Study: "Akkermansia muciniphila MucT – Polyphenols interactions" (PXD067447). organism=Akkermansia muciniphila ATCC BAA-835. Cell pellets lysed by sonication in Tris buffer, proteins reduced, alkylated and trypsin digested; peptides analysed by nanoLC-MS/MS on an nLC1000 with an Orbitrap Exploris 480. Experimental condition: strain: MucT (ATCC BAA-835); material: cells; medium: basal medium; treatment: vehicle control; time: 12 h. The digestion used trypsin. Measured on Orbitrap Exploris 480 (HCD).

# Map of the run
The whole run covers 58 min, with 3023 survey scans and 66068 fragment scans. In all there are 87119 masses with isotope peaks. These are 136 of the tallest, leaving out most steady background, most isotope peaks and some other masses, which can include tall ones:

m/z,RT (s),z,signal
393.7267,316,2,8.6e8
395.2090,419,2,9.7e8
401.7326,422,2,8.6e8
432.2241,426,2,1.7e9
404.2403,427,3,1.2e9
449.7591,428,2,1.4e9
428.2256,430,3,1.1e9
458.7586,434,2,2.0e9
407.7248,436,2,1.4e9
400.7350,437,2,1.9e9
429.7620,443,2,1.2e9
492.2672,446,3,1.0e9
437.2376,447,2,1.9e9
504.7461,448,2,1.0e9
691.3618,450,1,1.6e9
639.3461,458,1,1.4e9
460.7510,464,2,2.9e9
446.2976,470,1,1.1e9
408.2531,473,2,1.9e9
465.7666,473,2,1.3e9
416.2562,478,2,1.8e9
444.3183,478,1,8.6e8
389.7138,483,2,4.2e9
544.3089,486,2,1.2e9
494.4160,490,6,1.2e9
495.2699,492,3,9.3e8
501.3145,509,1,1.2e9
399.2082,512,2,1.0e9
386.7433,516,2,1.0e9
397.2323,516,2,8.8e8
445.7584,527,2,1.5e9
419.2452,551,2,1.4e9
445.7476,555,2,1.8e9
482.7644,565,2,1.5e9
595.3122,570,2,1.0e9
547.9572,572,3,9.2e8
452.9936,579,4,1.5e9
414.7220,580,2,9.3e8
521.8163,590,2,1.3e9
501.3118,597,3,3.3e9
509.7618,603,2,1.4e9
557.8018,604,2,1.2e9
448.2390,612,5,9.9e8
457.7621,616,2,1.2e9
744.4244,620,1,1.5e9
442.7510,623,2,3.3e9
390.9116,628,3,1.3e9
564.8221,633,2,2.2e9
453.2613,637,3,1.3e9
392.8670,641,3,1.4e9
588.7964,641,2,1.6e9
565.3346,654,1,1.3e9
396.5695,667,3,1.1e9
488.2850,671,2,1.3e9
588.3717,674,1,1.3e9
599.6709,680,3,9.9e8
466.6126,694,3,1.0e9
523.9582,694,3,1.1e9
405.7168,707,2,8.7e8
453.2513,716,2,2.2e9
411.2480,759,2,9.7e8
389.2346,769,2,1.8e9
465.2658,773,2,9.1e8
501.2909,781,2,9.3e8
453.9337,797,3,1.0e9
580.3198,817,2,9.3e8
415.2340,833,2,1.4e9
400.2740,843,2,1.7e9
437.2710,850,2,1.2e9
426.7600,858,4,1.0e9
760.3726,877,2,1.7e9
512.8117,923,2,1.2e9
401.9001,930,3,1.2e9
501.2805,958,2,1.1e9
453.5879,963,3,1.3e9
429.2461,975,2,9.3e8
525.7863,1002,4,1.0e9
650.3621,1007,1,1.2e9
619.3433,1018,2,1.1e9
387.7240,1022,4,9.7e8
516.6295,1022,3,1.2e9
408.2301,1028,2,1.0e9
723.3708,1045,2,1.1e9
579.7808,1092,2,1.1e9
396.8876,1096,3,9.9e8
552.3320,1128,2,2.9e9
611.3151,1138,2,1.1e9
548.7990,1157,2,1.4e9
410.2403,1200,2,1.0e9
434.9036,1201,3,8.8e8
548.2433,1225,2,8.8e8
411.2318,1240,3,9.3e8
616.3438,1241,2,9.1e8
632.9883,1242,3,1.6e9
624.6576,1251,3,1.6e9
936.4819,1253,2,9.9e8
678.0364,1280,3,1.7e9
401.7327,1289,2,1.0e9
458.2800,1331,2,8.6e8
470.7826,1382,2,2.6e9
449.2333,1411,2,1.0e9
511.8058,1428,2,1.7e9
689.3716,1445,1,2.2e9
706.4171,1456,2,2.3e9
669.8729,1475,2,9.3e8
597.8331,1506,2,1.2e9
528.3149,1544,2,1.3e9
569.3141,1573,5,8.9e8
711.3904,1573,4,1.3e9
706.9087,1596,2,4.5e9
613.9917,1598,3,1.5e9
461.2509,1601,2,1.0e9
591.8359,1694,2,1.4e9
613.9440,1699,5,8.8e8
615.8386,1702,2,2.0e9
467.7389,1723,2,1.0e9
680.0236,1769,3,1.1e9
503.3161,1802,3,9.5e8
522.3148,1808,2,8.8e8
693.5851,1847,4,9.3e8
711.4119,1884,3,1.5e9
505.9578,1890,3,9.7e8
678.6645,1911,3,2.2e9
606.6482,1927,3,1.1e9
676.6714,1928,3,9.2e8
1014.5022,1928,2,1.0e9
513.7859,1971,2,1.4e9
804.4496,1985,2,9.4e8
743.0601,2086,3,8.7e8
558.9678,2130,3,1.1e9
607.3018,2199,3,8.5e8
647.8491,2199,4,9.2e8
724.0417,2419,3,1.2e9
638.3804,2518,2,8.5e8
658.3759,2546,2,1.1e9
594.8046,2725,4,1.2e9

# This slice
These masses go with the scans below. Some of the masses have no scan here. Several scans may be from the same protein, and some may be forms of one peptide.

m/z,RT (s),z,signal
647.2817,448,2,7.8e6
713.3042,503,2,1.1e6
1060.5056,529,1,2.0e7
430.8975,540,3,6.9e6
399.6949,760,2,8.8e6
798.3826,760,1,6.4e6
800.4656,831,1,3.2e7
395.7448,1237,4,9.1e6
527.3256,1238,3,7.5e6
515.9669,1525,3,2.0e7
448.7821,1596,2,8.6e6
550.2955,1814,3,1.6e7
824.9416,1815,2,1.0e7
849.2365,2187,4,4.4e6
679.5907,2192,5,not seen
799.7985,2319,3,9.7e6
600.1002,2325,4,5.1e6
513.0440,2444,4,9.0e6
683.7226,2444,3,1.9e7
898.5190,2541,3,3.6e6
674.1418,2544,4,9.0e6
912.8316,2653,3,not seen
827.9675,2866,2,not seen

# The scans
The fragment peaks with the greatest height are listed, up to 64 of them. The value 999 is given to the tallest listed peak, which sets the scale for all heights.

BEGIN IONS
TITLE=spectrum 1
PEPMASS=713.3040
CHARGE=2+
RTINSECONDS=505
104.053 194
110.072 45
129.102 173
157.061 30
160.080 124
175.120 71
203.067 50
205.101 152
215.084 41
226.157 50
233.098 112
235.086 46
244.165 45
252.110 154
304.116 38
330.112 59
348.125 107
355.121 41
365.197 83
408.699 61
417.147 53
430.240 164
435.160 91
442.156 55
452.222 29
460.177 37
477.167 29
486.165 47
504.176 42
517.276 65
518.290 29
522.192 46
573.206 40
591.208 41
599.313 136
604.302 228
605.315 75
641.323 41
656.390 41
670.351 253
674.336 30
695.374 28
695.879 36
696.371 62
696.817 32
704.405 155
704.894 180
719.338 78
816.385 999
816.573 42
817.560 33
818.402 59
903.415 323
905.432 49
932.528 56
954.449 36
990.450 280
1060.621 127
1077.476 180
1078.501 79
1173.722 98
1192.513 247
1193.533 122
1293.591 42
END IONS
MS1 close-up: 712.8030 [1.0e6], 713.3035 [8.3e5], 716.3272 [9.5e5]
Labelled peaks:
mz,ion
175.120,y(1)
430.240,y(4)
517.276,y(5)
604.302,y(6)
719.338,y(7)
816.385,y(8)
408.699,y(8)++
903.415,y(9)
452.222,y(9)++
990.450,y(10)
1077.476,y(11)
1192.513,y(12)
233.098,b(2)
348.125,b(3)
435.160,b(4)
522.192,b(5)
215.084,b(2)-H2O
330.112,b(3)-H2O
417.147,b(4)-H2O
504.176,b(5)-H2O
591.208,b(6)-H2O
205.101,a(2)
203.067,int. DS
304.116,int. TDS
104.053,immonium M
Matches:
  MTDSSSPDSSPASR selected as M+1, 99%

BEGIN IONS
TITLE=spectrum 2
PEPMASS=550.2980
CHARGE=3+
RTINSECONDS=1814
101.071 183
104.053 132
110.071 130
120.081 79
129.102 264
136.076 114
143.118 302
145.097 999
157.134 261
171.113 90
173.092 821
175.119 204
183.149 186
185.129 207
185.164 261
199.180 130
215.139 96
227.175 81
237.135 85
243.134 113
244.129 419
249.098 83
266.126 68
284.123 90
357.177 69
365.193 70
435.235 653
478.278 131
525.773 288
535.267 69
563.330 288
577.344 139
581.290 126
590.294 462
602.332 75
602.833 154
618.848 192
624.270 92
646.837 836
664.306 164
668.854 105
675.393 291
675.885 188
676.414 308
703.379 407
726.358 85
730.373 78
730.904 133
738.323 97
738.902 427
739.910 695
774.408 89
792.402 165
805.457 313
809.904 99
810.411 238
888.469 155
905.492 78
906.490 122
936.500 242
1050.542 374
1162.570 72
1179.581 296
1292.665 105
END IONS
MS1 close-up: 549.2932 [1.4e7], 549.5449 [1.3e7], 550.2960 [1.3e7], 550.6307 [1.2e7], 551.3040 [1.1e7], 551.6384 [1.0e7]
Labelled peaks:
mz,ion
175.119,y(1)
435.235,y(3)
563.330,y(4)
676.414,y(5)
805.457,y(6)
936.500,y(7)
1050.542,y(8)
525.773,y(8)++
1179.581,y(9)
590.294,y(9)++
1292.665,y(10)
646.837,y(10)++
703.379,y(11)++
738.902,y(12)++
774.408,y(13)++
173.092,b(2)
244.129,b(3)
581.290,y(9)-H2O++
145.097,a(2)
157.134,int. AL-CO
185.129,int. AL
199.180,int. LL-CO
215.139,int. LE-CO
227.175,int. LL
243.134,int. LE
357.177,int. LEN
104.053,immonium M
136.076,immonium Y
Matches:
  TAALLENMELKPYR, 99%
Probably mixed in: VIQHVPADMGGALLKETMQR (4+), giving b(4) 478.278, y(4) 535.267, b(5) 577.344, y(5) 664.306, y(6) 792.402, y(7) 905.492

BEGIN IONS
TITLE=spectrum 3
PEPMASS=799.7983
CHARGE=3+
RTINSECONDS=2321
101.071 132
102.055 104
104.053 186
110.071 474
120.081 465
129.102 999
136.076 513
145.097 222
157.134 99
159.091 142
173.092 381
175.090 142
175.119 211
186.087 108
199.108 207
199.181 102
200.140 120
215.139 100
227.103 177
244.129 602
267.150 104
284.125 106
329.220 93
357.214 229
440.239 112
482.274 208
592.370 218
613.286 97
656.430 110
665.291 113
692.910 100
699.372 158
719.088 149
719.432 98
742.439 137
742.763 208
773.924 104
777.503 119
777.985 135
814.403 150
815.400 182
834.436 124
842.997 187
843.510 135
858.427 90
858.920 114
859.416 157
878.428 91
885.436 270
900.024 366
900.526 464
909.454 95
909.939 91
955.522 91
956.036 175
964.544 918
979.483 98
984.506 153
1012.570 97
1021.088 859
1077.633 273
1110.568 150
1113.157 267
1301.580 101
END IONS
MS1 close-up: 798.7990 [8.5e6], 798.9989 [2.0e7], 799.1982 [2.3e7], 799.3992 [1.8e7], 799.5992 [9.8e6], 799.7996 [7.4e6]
Relative to scan 2, the neutral mass is about 748.50 Da heavier. The peaks in common include scan 2's b(2), b(3) and y(1). Shifted by that mass, divided by the ion's charge: that scan's y(8)++ to 900.024 (y(15)++ here), y(9)++ to 964.544 (y(16)++ here), y(10)++ to 1021.088 (y(17)++ here), y(11)++ to 1077.633 (y(18)++ here), y(12)++ to 1113.157 (y(19)++ here).
Labelled peaks:
mz,ion
175.119,y(1)
592.370,y(10)++
842.997,y(14)++
900.024,y(15)++
964.544,y(16)++
1021.088,y(17)++
1077.633,y(18)++
1113.157,y(19)++
742.439,y(19)+++
173.092,b(2)
244.129,b(3)
357.214,b(4)
956.036,y(16)-NH3++
1012.570,y(17)-NH3++
145.097,a(2)
329.220,a(4)
102.055,immonium E
104.053,immonium M
136.076,immonium Y
900.526,y(15)++ 13C
Matches:
  TAALLENMELKPYRILVAVPR, 90%
Probably mixed in: MAKDVDNALHEVIQTWGHKTPEEAAAYVADMKQHR (5+), giving y(3) 440.239, y(5) 699.372, y(6) 814.403, y(7) 885.436, y(8) 984.506

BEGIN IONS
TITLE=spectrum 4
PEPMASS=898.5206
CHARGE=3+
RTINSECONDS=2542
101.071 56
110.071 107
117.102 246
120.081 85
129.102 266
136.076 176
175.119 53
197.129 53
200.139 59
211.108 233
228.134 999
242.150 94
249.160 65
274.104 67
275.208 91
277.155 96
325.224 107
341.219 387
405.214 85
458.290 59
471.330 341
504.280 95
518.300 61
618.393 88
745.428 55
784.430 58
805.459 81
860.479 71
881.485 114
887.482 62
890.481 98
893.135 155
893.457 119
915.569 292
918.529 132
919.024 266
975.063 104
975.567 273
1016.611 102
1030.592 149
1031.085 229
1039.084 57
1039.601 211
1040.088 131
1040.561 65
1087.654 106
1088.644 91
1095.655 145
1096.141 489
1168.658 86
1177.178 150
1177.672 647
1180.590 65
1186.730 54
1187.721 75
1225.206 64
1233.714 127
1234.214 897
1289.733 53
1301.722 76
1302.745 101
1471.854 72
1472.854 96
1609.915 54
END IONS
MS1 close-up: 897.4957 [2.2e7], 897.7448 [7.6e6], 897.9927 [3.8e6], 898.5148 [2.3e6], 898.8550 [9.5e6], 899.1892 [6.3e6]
Labelled peaks:
mz,ion
275.208,y(2)
471.330,y(4)
618.393,y(5)
915.569,y(8)
458.290,y(8)++
1016.611,y(9)
1087.654,y(10)
1186.730,y(11)
1301.722,y(12)
1471.854,y(14)
918.529,y(18)++
975.063,y(19)++
1039.084,y(20)++
1095.655,y(21)++
1177.178,y(22)++
1233.714,y(23)++
228.134,b(2)
341.219,b(3)
504.280,b(4)
745.428,b(6)
129.102,y(1)-H2O
1030.592,y(20)-NH3++
1168.658,y(22)-NH3++
1225.206,y(23)-NH3++
211.108,b(2)-NH3
881.485,b(17)-NH3++
200.139,a(2)
197.129,int. PV
242.150,int. QL
249.160,int. LY-CO
277.155,int. LY
325.224,int. PVK
405.214,int. QLY
518.300,int. QLYL
101.071,immonium Q
110.071,immonium H
120.081,immonium F
136.076,immonium Y
919.024,y(18)++ 13C
1031.085,y(20)-NH3++ 13C
1472.854,y(14) 13C
Matches:
  VQLYLQLGGLHGLDVATPSLFPVKK, 99%

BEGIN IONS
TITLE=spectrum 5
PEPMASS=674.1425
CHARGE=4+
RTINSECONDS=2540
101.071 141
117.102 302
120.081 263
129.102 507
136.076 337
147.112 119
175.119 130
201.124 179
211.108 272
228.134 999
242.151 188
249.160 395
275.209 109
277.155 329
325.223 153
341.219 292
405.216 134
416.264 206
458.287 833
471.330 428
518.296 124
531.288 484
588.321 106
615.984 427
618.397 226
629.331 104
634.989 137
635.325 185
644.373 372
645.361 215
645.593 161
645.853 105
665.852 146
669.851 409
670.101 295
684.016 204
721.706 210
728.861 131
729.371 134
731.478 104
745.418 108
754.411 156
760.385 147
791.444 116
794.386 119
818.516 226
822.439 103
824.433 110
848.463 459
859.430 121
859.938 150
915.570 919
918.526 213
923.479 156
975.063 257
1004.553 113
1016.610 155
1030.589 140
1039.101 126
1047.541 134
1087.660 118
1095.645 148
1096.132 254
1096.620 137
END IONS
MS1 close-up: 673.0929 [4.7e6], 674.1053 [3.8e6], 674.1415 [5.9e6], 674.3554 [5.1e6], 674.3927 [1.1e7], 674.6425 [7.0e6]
The same neutral mass as scan 4, in a different charge state and at about the same time. Shared peaks include that scan's y(8), y(8)++, y(9), y(10), y(18)++, y(19)++, y(20)++ and y(21)++.
Labelled peaks:
mz,ion
147.112,y(1)
275.209,y(2)
471.330,y(4)
618.397,y(5)
731.478,y(6)
818.516,y(7)
915.570,y(8)
458.287,y(8)++
1016.610,y(9)
1087.660,y(10)
918.526,y(18)++
975.063,y(19)++
1039.101,y(20)++
1095.645,y(21)++
228.134,b(2)
341.219,b(3)
745.418,b(6)
754.411,b(14)++
129.102,y(1)-H2O
1030.589,y(20)-NH3++
211.108,b(2)-NH3
201.124,int. SL
242.151,int. QL
249.160,int. LY-CO
277.155,int. LY
325.223,int. PVK
405.216,int. QLY
518.296,int. QLYL
101.071,immonium Q
120.081,immonium F
136.076,immonium Y
Matches:
  VQLYLQLGGLHGLDVATPSLFPVKK, 99%

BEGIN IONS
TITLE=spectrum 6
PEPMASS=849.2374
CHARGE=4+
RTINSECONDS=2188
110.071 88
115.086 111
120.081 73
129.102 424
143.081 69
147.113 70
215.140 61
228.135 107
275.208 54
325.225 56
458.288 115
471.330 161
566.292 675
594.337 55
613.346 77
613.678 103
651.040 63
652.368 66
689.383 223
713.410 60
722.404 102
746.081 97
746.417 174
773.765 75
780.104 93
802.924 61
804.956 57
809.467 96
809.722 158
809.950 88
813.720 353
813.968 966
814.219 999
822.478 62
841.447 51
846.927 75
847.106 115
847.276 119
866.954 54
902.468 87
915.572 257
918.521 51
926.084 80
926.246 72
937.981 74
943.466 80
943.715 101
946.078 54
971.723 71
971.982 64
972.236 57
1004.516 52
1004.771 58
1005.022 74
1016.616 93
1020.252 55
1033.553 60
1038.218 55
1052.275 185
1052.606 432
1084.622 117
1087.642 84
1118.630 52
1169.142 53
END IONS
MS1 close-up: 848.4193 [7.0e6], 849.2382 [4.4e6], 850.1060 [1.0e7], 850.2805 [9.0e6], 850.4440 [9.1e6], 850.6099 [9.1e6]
Compared with scan 5, the neutral mass is about 700.38 Da heavier. Shared peaks include scan 5's y(1), y(2), y(4), y(8), y(8)++, y(9), y(10) and y(18)++.
Labelled peaks:
mz,ion
147.113,y(1)
275.208,y(2)
471.330,y(4)
915.572,y(8)
458.288,y(8)++
1016.616,y(9)
1087.642,y(10)
804.956,y(15)++
918.521,y(18)++
1052.275,y(29)+++
1084.622,y(30)+++
813.720,y(30)++++
143.081,b(2)
129.102,y(1)-H2O
115.086,a(2)
110.071,immonium H
120.081,immonium F
813.968,y(30)++++ 13C
814.219,y(30)++++ 13C2
1052.606,y(29)+++ 13C
Matches:
  AAPPAHRVQLYLQLGGLHGLDVATPSLFPVKK, 90%

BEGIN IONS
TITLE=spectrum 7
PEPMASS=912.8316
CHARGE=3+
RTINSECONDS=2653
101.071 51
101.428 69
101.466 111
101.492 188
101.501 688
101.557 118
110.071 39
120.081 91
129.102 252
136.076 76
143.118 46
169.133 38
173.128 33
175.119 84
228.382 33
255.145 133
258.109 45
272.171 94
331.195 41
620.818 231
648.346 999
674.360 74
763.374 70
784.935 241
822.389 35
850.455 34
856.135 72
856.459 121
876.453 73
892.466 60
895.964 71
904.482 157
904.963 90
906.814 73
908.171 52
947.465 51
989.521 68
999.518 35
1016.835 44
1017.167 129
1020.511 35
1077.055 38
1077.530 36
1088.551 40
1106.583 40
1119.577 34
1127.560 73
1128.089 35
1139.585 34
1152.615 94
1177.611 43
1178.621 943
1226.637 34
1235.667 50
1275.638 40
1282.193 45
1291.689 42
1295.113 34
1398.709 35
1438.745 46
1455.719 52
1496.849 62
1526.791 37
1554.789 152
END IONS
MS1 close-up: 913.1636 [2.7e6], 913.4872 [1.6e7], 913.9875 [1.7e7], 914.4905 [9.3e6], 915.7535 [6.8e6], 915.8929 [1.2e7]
Labelled peaks:
mz,ion
175.119,y(1)
822.389,y(7)
620.818,y(10)++
1496.849,b(14)
1020.511,y(17)-NH3++
1077.055,y(18)-NH3++
1127.560,y(19)-NH3++
1226.637,y(21)-NH3++
143.118,a(2)
906.814,prec-H2O+++
120.081,immonium F
136.076,immonium Y
Matches:
  GLPVVTLFSTRLPDVYRPMGTFNR, 60%
Probably mixed in: GAELFRYLLDGYGVPR (2+), giving b(3) 258.109, y(2) 272.171, y(6) 648.346, b(6) 674.360, y(7) 763.374, y(8) 876.453, b(10) 1178.621, b(12) 1398.709, b(13) 1455.719, b(14) 1554.789

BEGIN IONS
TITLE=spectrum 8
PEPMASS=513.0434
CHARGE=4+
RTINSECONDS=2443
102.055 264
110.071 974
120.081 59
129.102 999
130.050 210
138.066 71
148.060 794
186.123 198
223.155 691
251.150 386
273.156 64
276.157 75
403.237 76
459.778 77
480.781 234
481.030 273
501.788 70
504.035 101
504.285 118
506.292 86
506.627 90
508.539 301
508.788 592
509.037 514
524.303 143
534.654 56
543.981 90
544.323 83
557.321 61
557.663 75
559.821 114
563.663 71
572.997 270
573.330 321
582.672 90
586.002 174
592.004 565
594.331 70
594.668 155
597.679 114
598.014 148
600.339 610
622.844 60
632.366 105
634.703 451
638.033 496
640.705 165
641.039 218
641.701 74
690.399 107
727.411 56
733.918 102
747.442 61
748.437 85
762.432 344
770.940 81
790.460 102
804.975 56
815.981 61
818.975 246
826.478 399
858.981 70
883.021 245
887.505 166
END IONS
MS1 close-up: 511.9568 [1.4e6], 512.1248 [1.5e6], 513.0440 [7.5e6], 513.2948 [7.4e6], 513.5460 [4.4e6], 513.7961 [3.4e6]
Labelled peaks:
mz,ion
148.060,y(1)
276.157,y(2)
501.788,y(9)++
622.844,y(11)++
600.339,y(16)+++
638.033,y(17)+++
251.150,b(2)
403.237,b(7)++
459.778,b(8)++
524.303,b(9)++
559.821,b(10)++
506.292,b(13)+++
543.981,b(14)+++
858.981,b(15)++
572.997,b(15)+++
887.505,b(16)++
592.004,b(16)+++
634.703,b(17)+++
130.050,y(1)-H2O
223.155,a(2)
508.539,prec-H2O++++
508.788,prec-NH3++++
186.123,int. GK
273.156,int. SGK
102.055,immonium E
110.071,immonium H
506.627,b(13)+++ 13C
509.037,prec-NH3++++ 13C
573.330,b(15)+++ 13C
Matches:
  HIAVREVLEALREISGKE, 99%

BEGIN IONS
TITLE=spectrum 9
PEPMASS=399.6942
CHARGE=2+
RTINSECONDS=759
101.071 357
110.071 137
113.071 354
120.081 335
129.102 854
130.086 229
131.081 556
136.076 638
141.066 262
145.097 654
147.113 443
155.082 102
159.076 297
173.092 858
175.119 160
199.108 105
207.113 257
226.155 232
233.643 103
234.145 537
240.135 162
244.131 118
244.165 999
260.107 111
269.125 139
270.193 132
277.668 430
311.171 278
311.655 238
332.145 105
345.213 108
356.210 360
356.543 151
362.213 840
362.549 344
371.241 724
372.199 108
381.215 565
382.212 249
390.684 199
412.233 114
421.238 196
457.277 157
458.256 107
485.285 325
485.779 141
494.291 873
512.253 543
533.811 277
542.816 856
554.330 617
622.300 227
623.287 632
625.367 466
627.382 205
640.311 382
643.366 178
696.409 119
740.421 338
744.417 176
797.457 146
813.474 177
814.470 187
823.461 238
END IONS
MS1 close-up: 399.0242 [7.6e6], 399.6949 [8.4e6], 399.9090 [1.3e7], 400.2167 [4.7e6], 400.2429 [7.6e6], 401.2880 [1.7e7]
Labelled peaks:
mz,ion
147.113,y(1)
234.145,y(2)
381.215,y(3)
512.253,y(4)
640.311,y(5)
159.076,b(2)
129.102,y(1)-H2O
130.086,y(1)-NH3
622.300,y(5)-H2O
623.287,y(5)-NH3
311.655,y(5)-H2O++
141.066,b(2)-H2O
269.125,b(3)-H2O
131.081,a(2)
101.071,immonium Q
120.081,immonium F
Matches:
  GTQMFSK, 99%

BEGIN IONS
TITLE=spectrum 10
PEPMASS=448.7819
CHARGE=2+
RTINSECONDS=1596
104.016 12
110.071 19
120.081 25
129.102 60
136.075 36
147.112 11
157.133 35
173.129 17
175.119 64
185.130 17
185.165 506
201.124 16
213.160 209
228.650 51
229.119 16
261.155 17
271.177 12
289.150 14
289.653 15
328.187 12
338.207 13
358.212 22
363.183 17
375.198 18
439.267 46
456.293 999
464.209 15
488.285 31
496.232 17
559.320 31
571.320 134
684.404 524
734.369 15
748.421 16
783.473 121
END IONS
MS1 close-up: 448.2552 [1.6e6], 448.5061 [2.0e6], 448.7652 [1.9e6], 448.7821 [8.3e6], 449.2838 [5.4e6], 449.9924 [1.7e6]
Labelled peaks:
mz,ion
175.119,y(1)
456.293,y(4)
228.650,y(4)++
571.320,y(5)
684.404,y(6)
783.473,y(7)
213.160,b(2)
271.177,y(2)-NH3
439.267,y(4)-NH3
185.165,a(2)
157.133,int. AL-CO
185.130,int. AL
201.124,int. LD-CO
229.119,int. LD
328.187,int. VLD
Matches:
  IVLDPALR, 99%

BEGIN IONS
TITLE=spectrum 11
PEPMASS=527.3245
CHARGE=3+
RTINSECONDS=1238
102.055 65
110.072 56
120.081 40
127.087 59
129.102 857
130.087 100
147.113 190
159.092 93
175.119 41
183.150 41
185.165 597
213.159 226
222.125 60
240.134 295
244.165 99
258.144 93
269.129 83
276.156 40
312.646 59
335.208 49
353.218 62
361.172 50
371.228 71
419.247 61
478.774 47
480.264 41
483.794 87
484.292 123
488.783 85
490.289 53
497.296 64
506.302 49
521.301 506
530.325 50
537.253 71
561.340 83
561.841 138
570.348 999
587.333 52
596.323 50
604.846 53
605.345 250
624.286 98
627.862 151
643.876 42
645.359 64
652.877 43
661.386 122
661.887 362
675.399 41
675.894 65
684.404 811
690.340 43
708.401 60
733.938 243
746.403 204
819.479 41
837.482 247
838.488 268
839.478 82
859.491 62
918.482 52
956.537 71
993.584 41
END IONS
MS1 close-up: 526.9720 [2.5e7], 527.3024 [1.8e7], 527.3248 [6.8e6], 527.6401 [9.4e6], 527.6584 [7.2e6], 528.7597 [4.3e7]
Labelled peaks:
mz,ion
147.113,y(1)
570.348,y(10)++
627.862,y(11)++
684.404,y(12)++
733.938,y(13)++
213.159,b(2)
129.102,y(1)-H2O
130.087,y(1)-NH3
258.144,y(2)-NH3
371.228,y(3)-NH3
561.340,y(10)-H2O++
561.841,y(10)-NH3++
675.399,y(12)-H2O++
675.894,y(12)-NH3++
185.165,a(2)
102.055,immonium E
Matches:
  IVLDPALRGKELQK, 90%
Probably mixed in: NREHSPLTDELIR (3+), giving y(1) 175.119, b(4) 537.253, b(5) 624.286, y(5) 645.359, y(6) 746.403, y(7) 859.491, y(8) 956.537

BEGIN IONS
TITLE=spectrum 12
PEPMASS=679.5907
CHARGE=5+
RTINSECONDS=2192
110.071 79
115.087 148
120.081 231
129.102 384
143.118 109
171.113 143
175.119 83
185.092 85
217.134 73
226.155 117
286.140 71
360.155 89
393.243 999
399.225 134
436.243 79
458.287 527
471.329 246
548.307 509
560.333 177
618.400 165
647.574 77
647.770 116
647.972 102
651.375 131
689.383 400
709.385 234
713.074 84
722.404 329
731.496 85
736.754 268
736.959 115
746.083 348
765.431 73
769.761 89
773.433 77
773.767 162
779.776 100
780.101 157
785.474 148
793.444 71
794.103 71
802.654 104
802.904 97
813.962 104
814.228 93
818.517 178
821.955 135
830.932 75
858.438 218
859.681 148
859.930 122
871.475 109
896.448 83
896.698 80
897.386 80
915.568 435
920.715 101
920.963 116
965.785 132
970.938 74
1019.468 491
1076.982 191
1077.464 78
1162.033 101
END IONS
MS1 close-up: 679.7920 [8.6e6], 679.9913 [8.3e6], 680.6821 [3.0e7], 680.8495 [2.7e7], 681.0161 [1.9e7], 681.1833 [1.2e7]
Same neutral mass as scan 6, at another charge and at about the same time. The peaks in common include scan 6's y(4), y(8) and y(8)++.
Labelled peaks:
mz,ion
471.329,y(4)
618.400,y(5)
818.517,y(7)
915.568,y(8)
458.287,y(8)++
651.375,y(12)++
769.761,b(22)+++
793.444,b(23)+++
129.102,y(1)-H2O
115.087,a(2)
286.140,int. GLD
399.225,int. LDVA
689.383,int. PAHRVQ
110.071,immonium H
120.081,immonium F
Matches:
  AAPPAHRVQLYLQLGGLHGLDVATPSLFPVKK, 90%

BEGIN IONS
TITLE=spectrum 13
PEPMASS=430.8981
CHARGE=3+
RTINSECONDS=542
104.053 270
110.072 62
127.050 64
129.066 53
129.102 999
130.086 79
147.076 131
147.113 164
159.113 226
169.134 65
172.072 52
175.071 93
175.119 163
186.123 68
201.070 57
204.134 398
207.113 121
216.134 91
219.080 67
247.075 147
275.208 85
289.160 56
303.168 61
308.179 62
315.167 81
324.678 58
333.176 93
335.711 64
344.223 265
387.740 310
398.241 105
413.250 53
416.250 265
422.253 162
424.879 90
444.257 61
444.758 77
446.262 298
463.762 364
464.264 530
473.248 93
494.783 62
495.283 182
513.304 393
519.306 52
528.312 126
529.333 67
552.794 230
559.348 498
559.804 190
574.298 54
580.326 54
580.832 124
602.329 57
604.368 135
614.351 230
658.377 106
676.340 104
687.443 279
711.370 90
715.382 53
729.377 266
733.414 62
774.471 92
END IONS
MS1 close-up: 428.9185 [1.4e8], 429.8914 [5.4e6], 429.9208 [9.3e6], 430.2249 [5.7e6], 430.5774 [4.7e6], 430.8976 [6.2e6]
Labelled peaks:
mz,ion
147.113,y(1)
275.208,y(2)
308.179,y(5)++
495.283,y(8)++
552.794,y(9)++
602.329,y(10)++
676.340,b(6)
129.102,y(1)-H2O
130.086,y(1)-NH3
159.113,a(2)
Matches:
  SVDRFAPQDKK, 90%
Probably mixed in: SSKLLEGK (2+), giving b(2) 175.071, y(2) 204.134, b(3) 303.168, y(3) 333.176, b(4) 416.250, y(4) 446.262, b(5) 529.333, y(5) 559.348, b(6) 658.377, y(6) 687.443, y(7) 774.471

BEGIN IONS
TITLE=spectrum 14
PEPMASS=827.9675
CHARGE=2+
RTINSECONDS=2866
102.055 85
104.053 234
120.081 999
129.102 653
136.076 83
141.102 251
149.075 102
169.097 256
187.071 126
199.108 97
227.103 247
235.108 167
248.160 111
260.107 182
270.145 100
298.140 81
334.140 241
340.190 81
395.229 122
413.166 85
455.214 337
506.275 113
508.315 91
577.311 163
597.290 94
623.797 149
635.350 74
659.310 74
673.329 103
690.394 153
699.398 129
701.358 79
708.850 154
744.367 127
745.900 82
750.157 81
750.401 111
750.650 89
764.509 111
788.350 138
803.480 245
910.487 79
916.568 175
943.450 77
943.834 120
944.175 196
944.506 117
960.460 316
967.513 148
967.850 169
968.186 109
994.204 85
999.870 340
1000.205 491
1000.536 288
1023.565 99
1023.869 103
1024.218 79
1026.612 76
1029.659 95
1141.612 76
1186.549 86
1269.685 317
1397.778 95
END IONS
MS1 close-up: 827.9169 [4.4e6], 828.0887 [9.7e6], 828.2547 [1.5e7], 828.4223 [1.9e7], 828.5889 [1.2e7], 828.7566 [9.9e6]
Labelled peaks:
mz,ion
506.275,y(4)
577.311,y(5)
690.394,y(6)
803.480,y(7)
916.568,y(8)
1029.659,y(9)
1397.778,y(13)-H2O
699.398,y(13)-H2O++
298.140,int. PAE
413.166,int. PAED
597.290,int. PAEDAL
102.055,immonium E
120.081,immonium F
Matches:
  AAPAEDALILIAPFSR, 90%

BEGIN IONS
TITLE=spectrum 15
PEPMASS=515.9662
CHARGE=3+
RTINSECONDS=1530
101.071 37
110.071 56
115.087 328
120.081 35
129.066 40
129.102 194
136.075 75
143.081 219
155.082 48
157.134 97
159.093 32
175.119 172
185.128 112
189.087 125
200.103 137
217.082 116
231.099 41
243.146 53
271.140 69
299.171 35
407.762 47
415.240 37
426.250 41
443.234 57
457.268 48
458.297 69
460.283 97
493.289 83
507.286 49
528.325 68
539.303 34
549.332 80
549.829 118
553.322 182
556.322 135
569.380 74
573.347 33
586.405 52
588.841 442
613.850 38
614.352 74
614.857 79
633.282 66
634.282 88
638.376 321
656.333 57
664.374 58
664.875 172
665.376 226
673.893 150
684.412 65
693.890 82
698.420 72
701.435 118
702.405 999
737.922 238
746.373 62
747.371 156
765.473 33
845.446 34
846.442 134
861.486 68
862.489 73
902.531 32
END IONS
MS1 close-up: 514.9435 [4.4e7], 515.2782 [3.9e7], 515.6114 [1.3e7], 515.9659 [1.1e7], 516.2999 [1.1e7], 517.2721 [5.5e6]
Labelled peaks:
mz,ion
175.119,y(1)
460.283,y(7)++
553.322,y(8)++
588.841,y(9)++
638.376,y(10)++
673.893,y(11)++
702.405,y(12)++
737.922,y(13)++
143.081,b(2)
200.103,b(3)
271.140,b(4)
539.303,y(4)-NH3
765.473,y(6)-NH3
902.531,y(7)-NH3
665.376,y(11)-NH3++
693.890,y(12)-NH3++
746.373,b(8)-H2O
115.087,a(2)
243.146,a(4)
129.066,int. AG
299.171,int. AGAV
101.071,immonium Q
110.071,immonium H
159.093,immonium W
Matches:
  AAGAVAWHLLPQRR, 99%

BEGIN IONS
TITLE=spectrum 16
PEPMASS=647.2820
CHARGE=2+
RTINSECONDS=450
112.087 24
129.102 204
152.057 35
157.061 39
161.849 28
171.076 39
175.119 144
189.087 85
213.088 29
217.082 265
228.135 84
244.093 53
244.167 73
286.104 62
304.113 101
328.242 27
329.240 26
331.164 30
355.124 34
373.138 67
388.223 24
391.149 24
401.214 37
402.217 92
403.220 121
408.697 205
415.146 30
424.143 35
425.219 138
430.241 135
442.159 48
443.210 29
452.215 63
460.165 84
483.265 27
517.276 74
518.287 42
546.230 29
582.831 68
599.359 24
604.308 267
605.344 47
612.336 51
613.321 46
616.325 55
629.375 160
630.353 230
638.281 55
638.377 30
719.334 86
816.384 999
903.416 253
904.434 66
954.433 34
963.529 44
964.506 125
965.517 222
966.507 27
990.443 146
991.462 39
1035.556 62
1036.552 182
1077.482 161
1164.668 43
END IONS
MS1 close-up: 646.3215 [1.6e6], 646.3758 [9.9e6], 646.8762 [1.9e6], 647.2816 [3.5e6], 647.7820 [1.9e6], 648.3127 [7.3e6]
Labelled peaks:
mz,ion
175.119,y(1)
430.241,y(4)
517.276,y(5)
604.308,y(6)
719.334,y(7)
816.384,y(8)
408.697,y(8)++
903.416,y(9)
452.215,y(9)++
990.443,y(10)
1077.482,y(11)
217.082,b(2)
304.113,b(3)
391.149,b(4)
443.210,y(9)-H2O++
286.104,b(3)-H2O
373.138,b(4)-H2O
460.165,b(5)-H2O
189.087,a(2)
638.281,prec-H2O++
213.088,int. PD
112.087,immonium R-NH3
Matches:
  TDSSSPDSSPASR, 99%

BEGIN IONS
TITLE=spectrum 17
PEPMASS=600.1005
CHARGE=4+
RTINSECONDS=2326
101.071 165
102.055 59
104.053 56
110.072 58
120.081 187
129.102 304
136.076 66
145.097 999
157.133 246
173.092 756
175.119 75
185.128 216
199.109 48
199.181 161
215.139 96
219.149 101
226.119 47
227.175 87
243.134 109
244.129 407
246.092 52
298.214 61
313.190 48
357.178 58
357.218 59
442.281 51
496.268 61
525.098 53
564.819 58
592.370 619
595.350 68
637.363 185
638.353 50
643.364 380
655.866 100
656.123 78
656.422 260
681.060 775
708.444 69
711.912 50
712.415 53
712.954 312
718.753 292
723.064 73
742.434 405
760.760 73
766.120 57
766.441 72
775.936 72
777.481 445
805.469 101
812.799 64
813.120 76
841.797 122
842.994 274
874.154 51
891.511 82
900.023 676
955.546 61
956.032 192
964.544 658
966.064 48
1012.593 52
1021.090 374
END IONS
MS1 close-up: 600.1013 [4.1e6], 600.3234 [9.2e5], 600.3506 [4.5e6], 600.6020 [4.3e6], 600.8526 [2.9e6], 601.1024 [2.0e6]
Same neutral mass as scan 3, in a different charge state and at about the same time. The peaks in common include scan 3's b(4), y(1), y(10)++, y(14)++, y(15)++, y(16)++, y(17)++ and y(19)+++.
Labelled peaks:
mz,ion
175.119,y(1)
442.281,y(4)
592.370,y(10)++
656.422,y(11)++
712.954,y(12)++
777.481,y(13)++
842.994,y(14)++
900.023,y(15)++
964.544,y(16)++
643.364,y(16)+++
1021.090,y(17)++
681.060,y(17)+++
718.753,y(18)+++
742.434,y(19)+++
766.120,y(20)+++
173.092,b(2)
244.129,b(3)
357.218,b(4)
891.511,y(15)-NH3++
955.546,y(16)-H2O++
956.032,y(16)-NH3++
226.119,b(3)-H2O
145.097,a(2)
157.133,int. AL-CO
185.128,int. AL
199.181,int. LL-CO
215.139,int. LE-CO
227.175,int. LL
243.134,int. LE
246.092,int. NM
298.214,int. ALL
357.178,int. LEN
102.055,immonium E
104.053,immonium M
136.076,immonium Y
Matches:
  TAALLENMELKPYRILVAVPR, 99%

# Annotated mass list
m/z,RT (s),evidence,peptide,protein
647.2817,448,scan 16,TDSSSPDSSPASR,Lipid A biosynthesis acyltransferase (A0AAX0WKJ9)
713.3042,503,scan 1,MTDSSSPDSSPASR selected as M+1,Lipid A biosynthesis acyltransferase (A0AAX0WKJ9)
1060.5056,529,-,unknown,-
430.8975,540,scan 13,SVDRFAPQDKK,Lipid A biosynthesis acyltransferase (A0AAX0WKJ9)
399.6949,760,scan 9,GTQMFSK,Lipid A biosynthesis acyltransferase (A0AAX0WKJ9)
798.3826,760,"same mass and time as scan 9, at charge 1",GTQMFSK,Lipid A biosynthesis acyltransferase (A0AAX0WKJ9)
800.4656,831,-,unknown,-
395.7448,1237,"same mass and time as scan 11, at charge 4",IVLDPALRGKELQK,Lipid A biosynthesis acyltransferase (A0AAX0WKJ9)
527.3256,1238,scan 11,IVLDPALRGKELQK,Lipid A biosynthesis acyltransferase (A0AAX0WKJ9)
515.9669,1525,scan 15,AAGAVAWHLLPQRR,Lipid A biosynthesis acyltransferase (A0AAX0WKJ9)
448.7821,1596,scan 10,IVLDPALR,Lipid A biosynthesis acyltransferase (A0AAX0WKJ9)
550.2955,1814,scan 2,TAALLENMELKPYR,Lipid A biosynthesis acyltransferase (A0AAX0WKJ9)
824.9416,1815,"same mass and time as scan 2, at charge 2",TAALLENMELKPYR,Lipid A biosynthesis acyltransferase (A0AAX0WKJ9)
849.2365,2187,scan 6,AAPPAHRVQLYLQLGGLHGLDVATPSLFPVKK,Lipid A biosynthesis acyltransferase (A0AAX0WKJ9)
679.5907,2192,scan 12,AAPPAHRVQLYLQLGGLHGLDVATPSLFPVKK,Lipid A biosynthesis acyltransferase (A0AAX0WKJ9)
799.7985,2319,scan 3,TAALLENMELKPYRILVAVPR,Lipid A biosynthesis acyltransferase (A0AAX0WKJ9)
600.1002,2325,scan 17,TAALLENMELKPYRILVAVPR,Lipid A biosynthesis acyltransferase (A0AAX0WKJ9)
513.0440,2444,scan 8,HIAVREVLEALREISGKE,Lipid A biosynthesis acyltransferase (A0AAX0WKJ9)
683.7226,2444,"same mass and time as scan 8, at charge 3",HIAVREVLEALREISGKE,Lipid A biosynthesis acyltransferase (A0AAX0WKJ9)
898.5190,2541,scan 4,VQLYLQLGGLHGLDVATPSLFPVKK,Lipid A biosynthesis acyltransferase (A0AAX0WKJ9)
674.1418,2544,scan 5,VQLYLQLGGLHGLDVATPSLFPVKK,Lipid A biosynthesis acyltransferase (A0AAX0WKJ9)
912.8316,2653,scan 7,GLPVVTLFSTRLPDVYRPMGTFNR (uncertain),"Lipid A biosynthesis acyltransferase (A0AAX0WKJ9), if the peptide is right"
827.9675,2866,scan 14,AAPAEDALILIAPFSR,a variant or close relative of Lipid A biosynthesis acyltransferase (A0AAX0WKJ9)

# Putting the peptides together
- Scans 1, 2, 3, 4, 5, 6, 8, 9, 10, 11, 12, 13, 14, 15, 16 and 17: 13 peptides of Lipid A biosynthesis acyltransferase (CXT95_04095, A0AAX0WKJ9) or of its close relatives. Scan 7 may belong here too.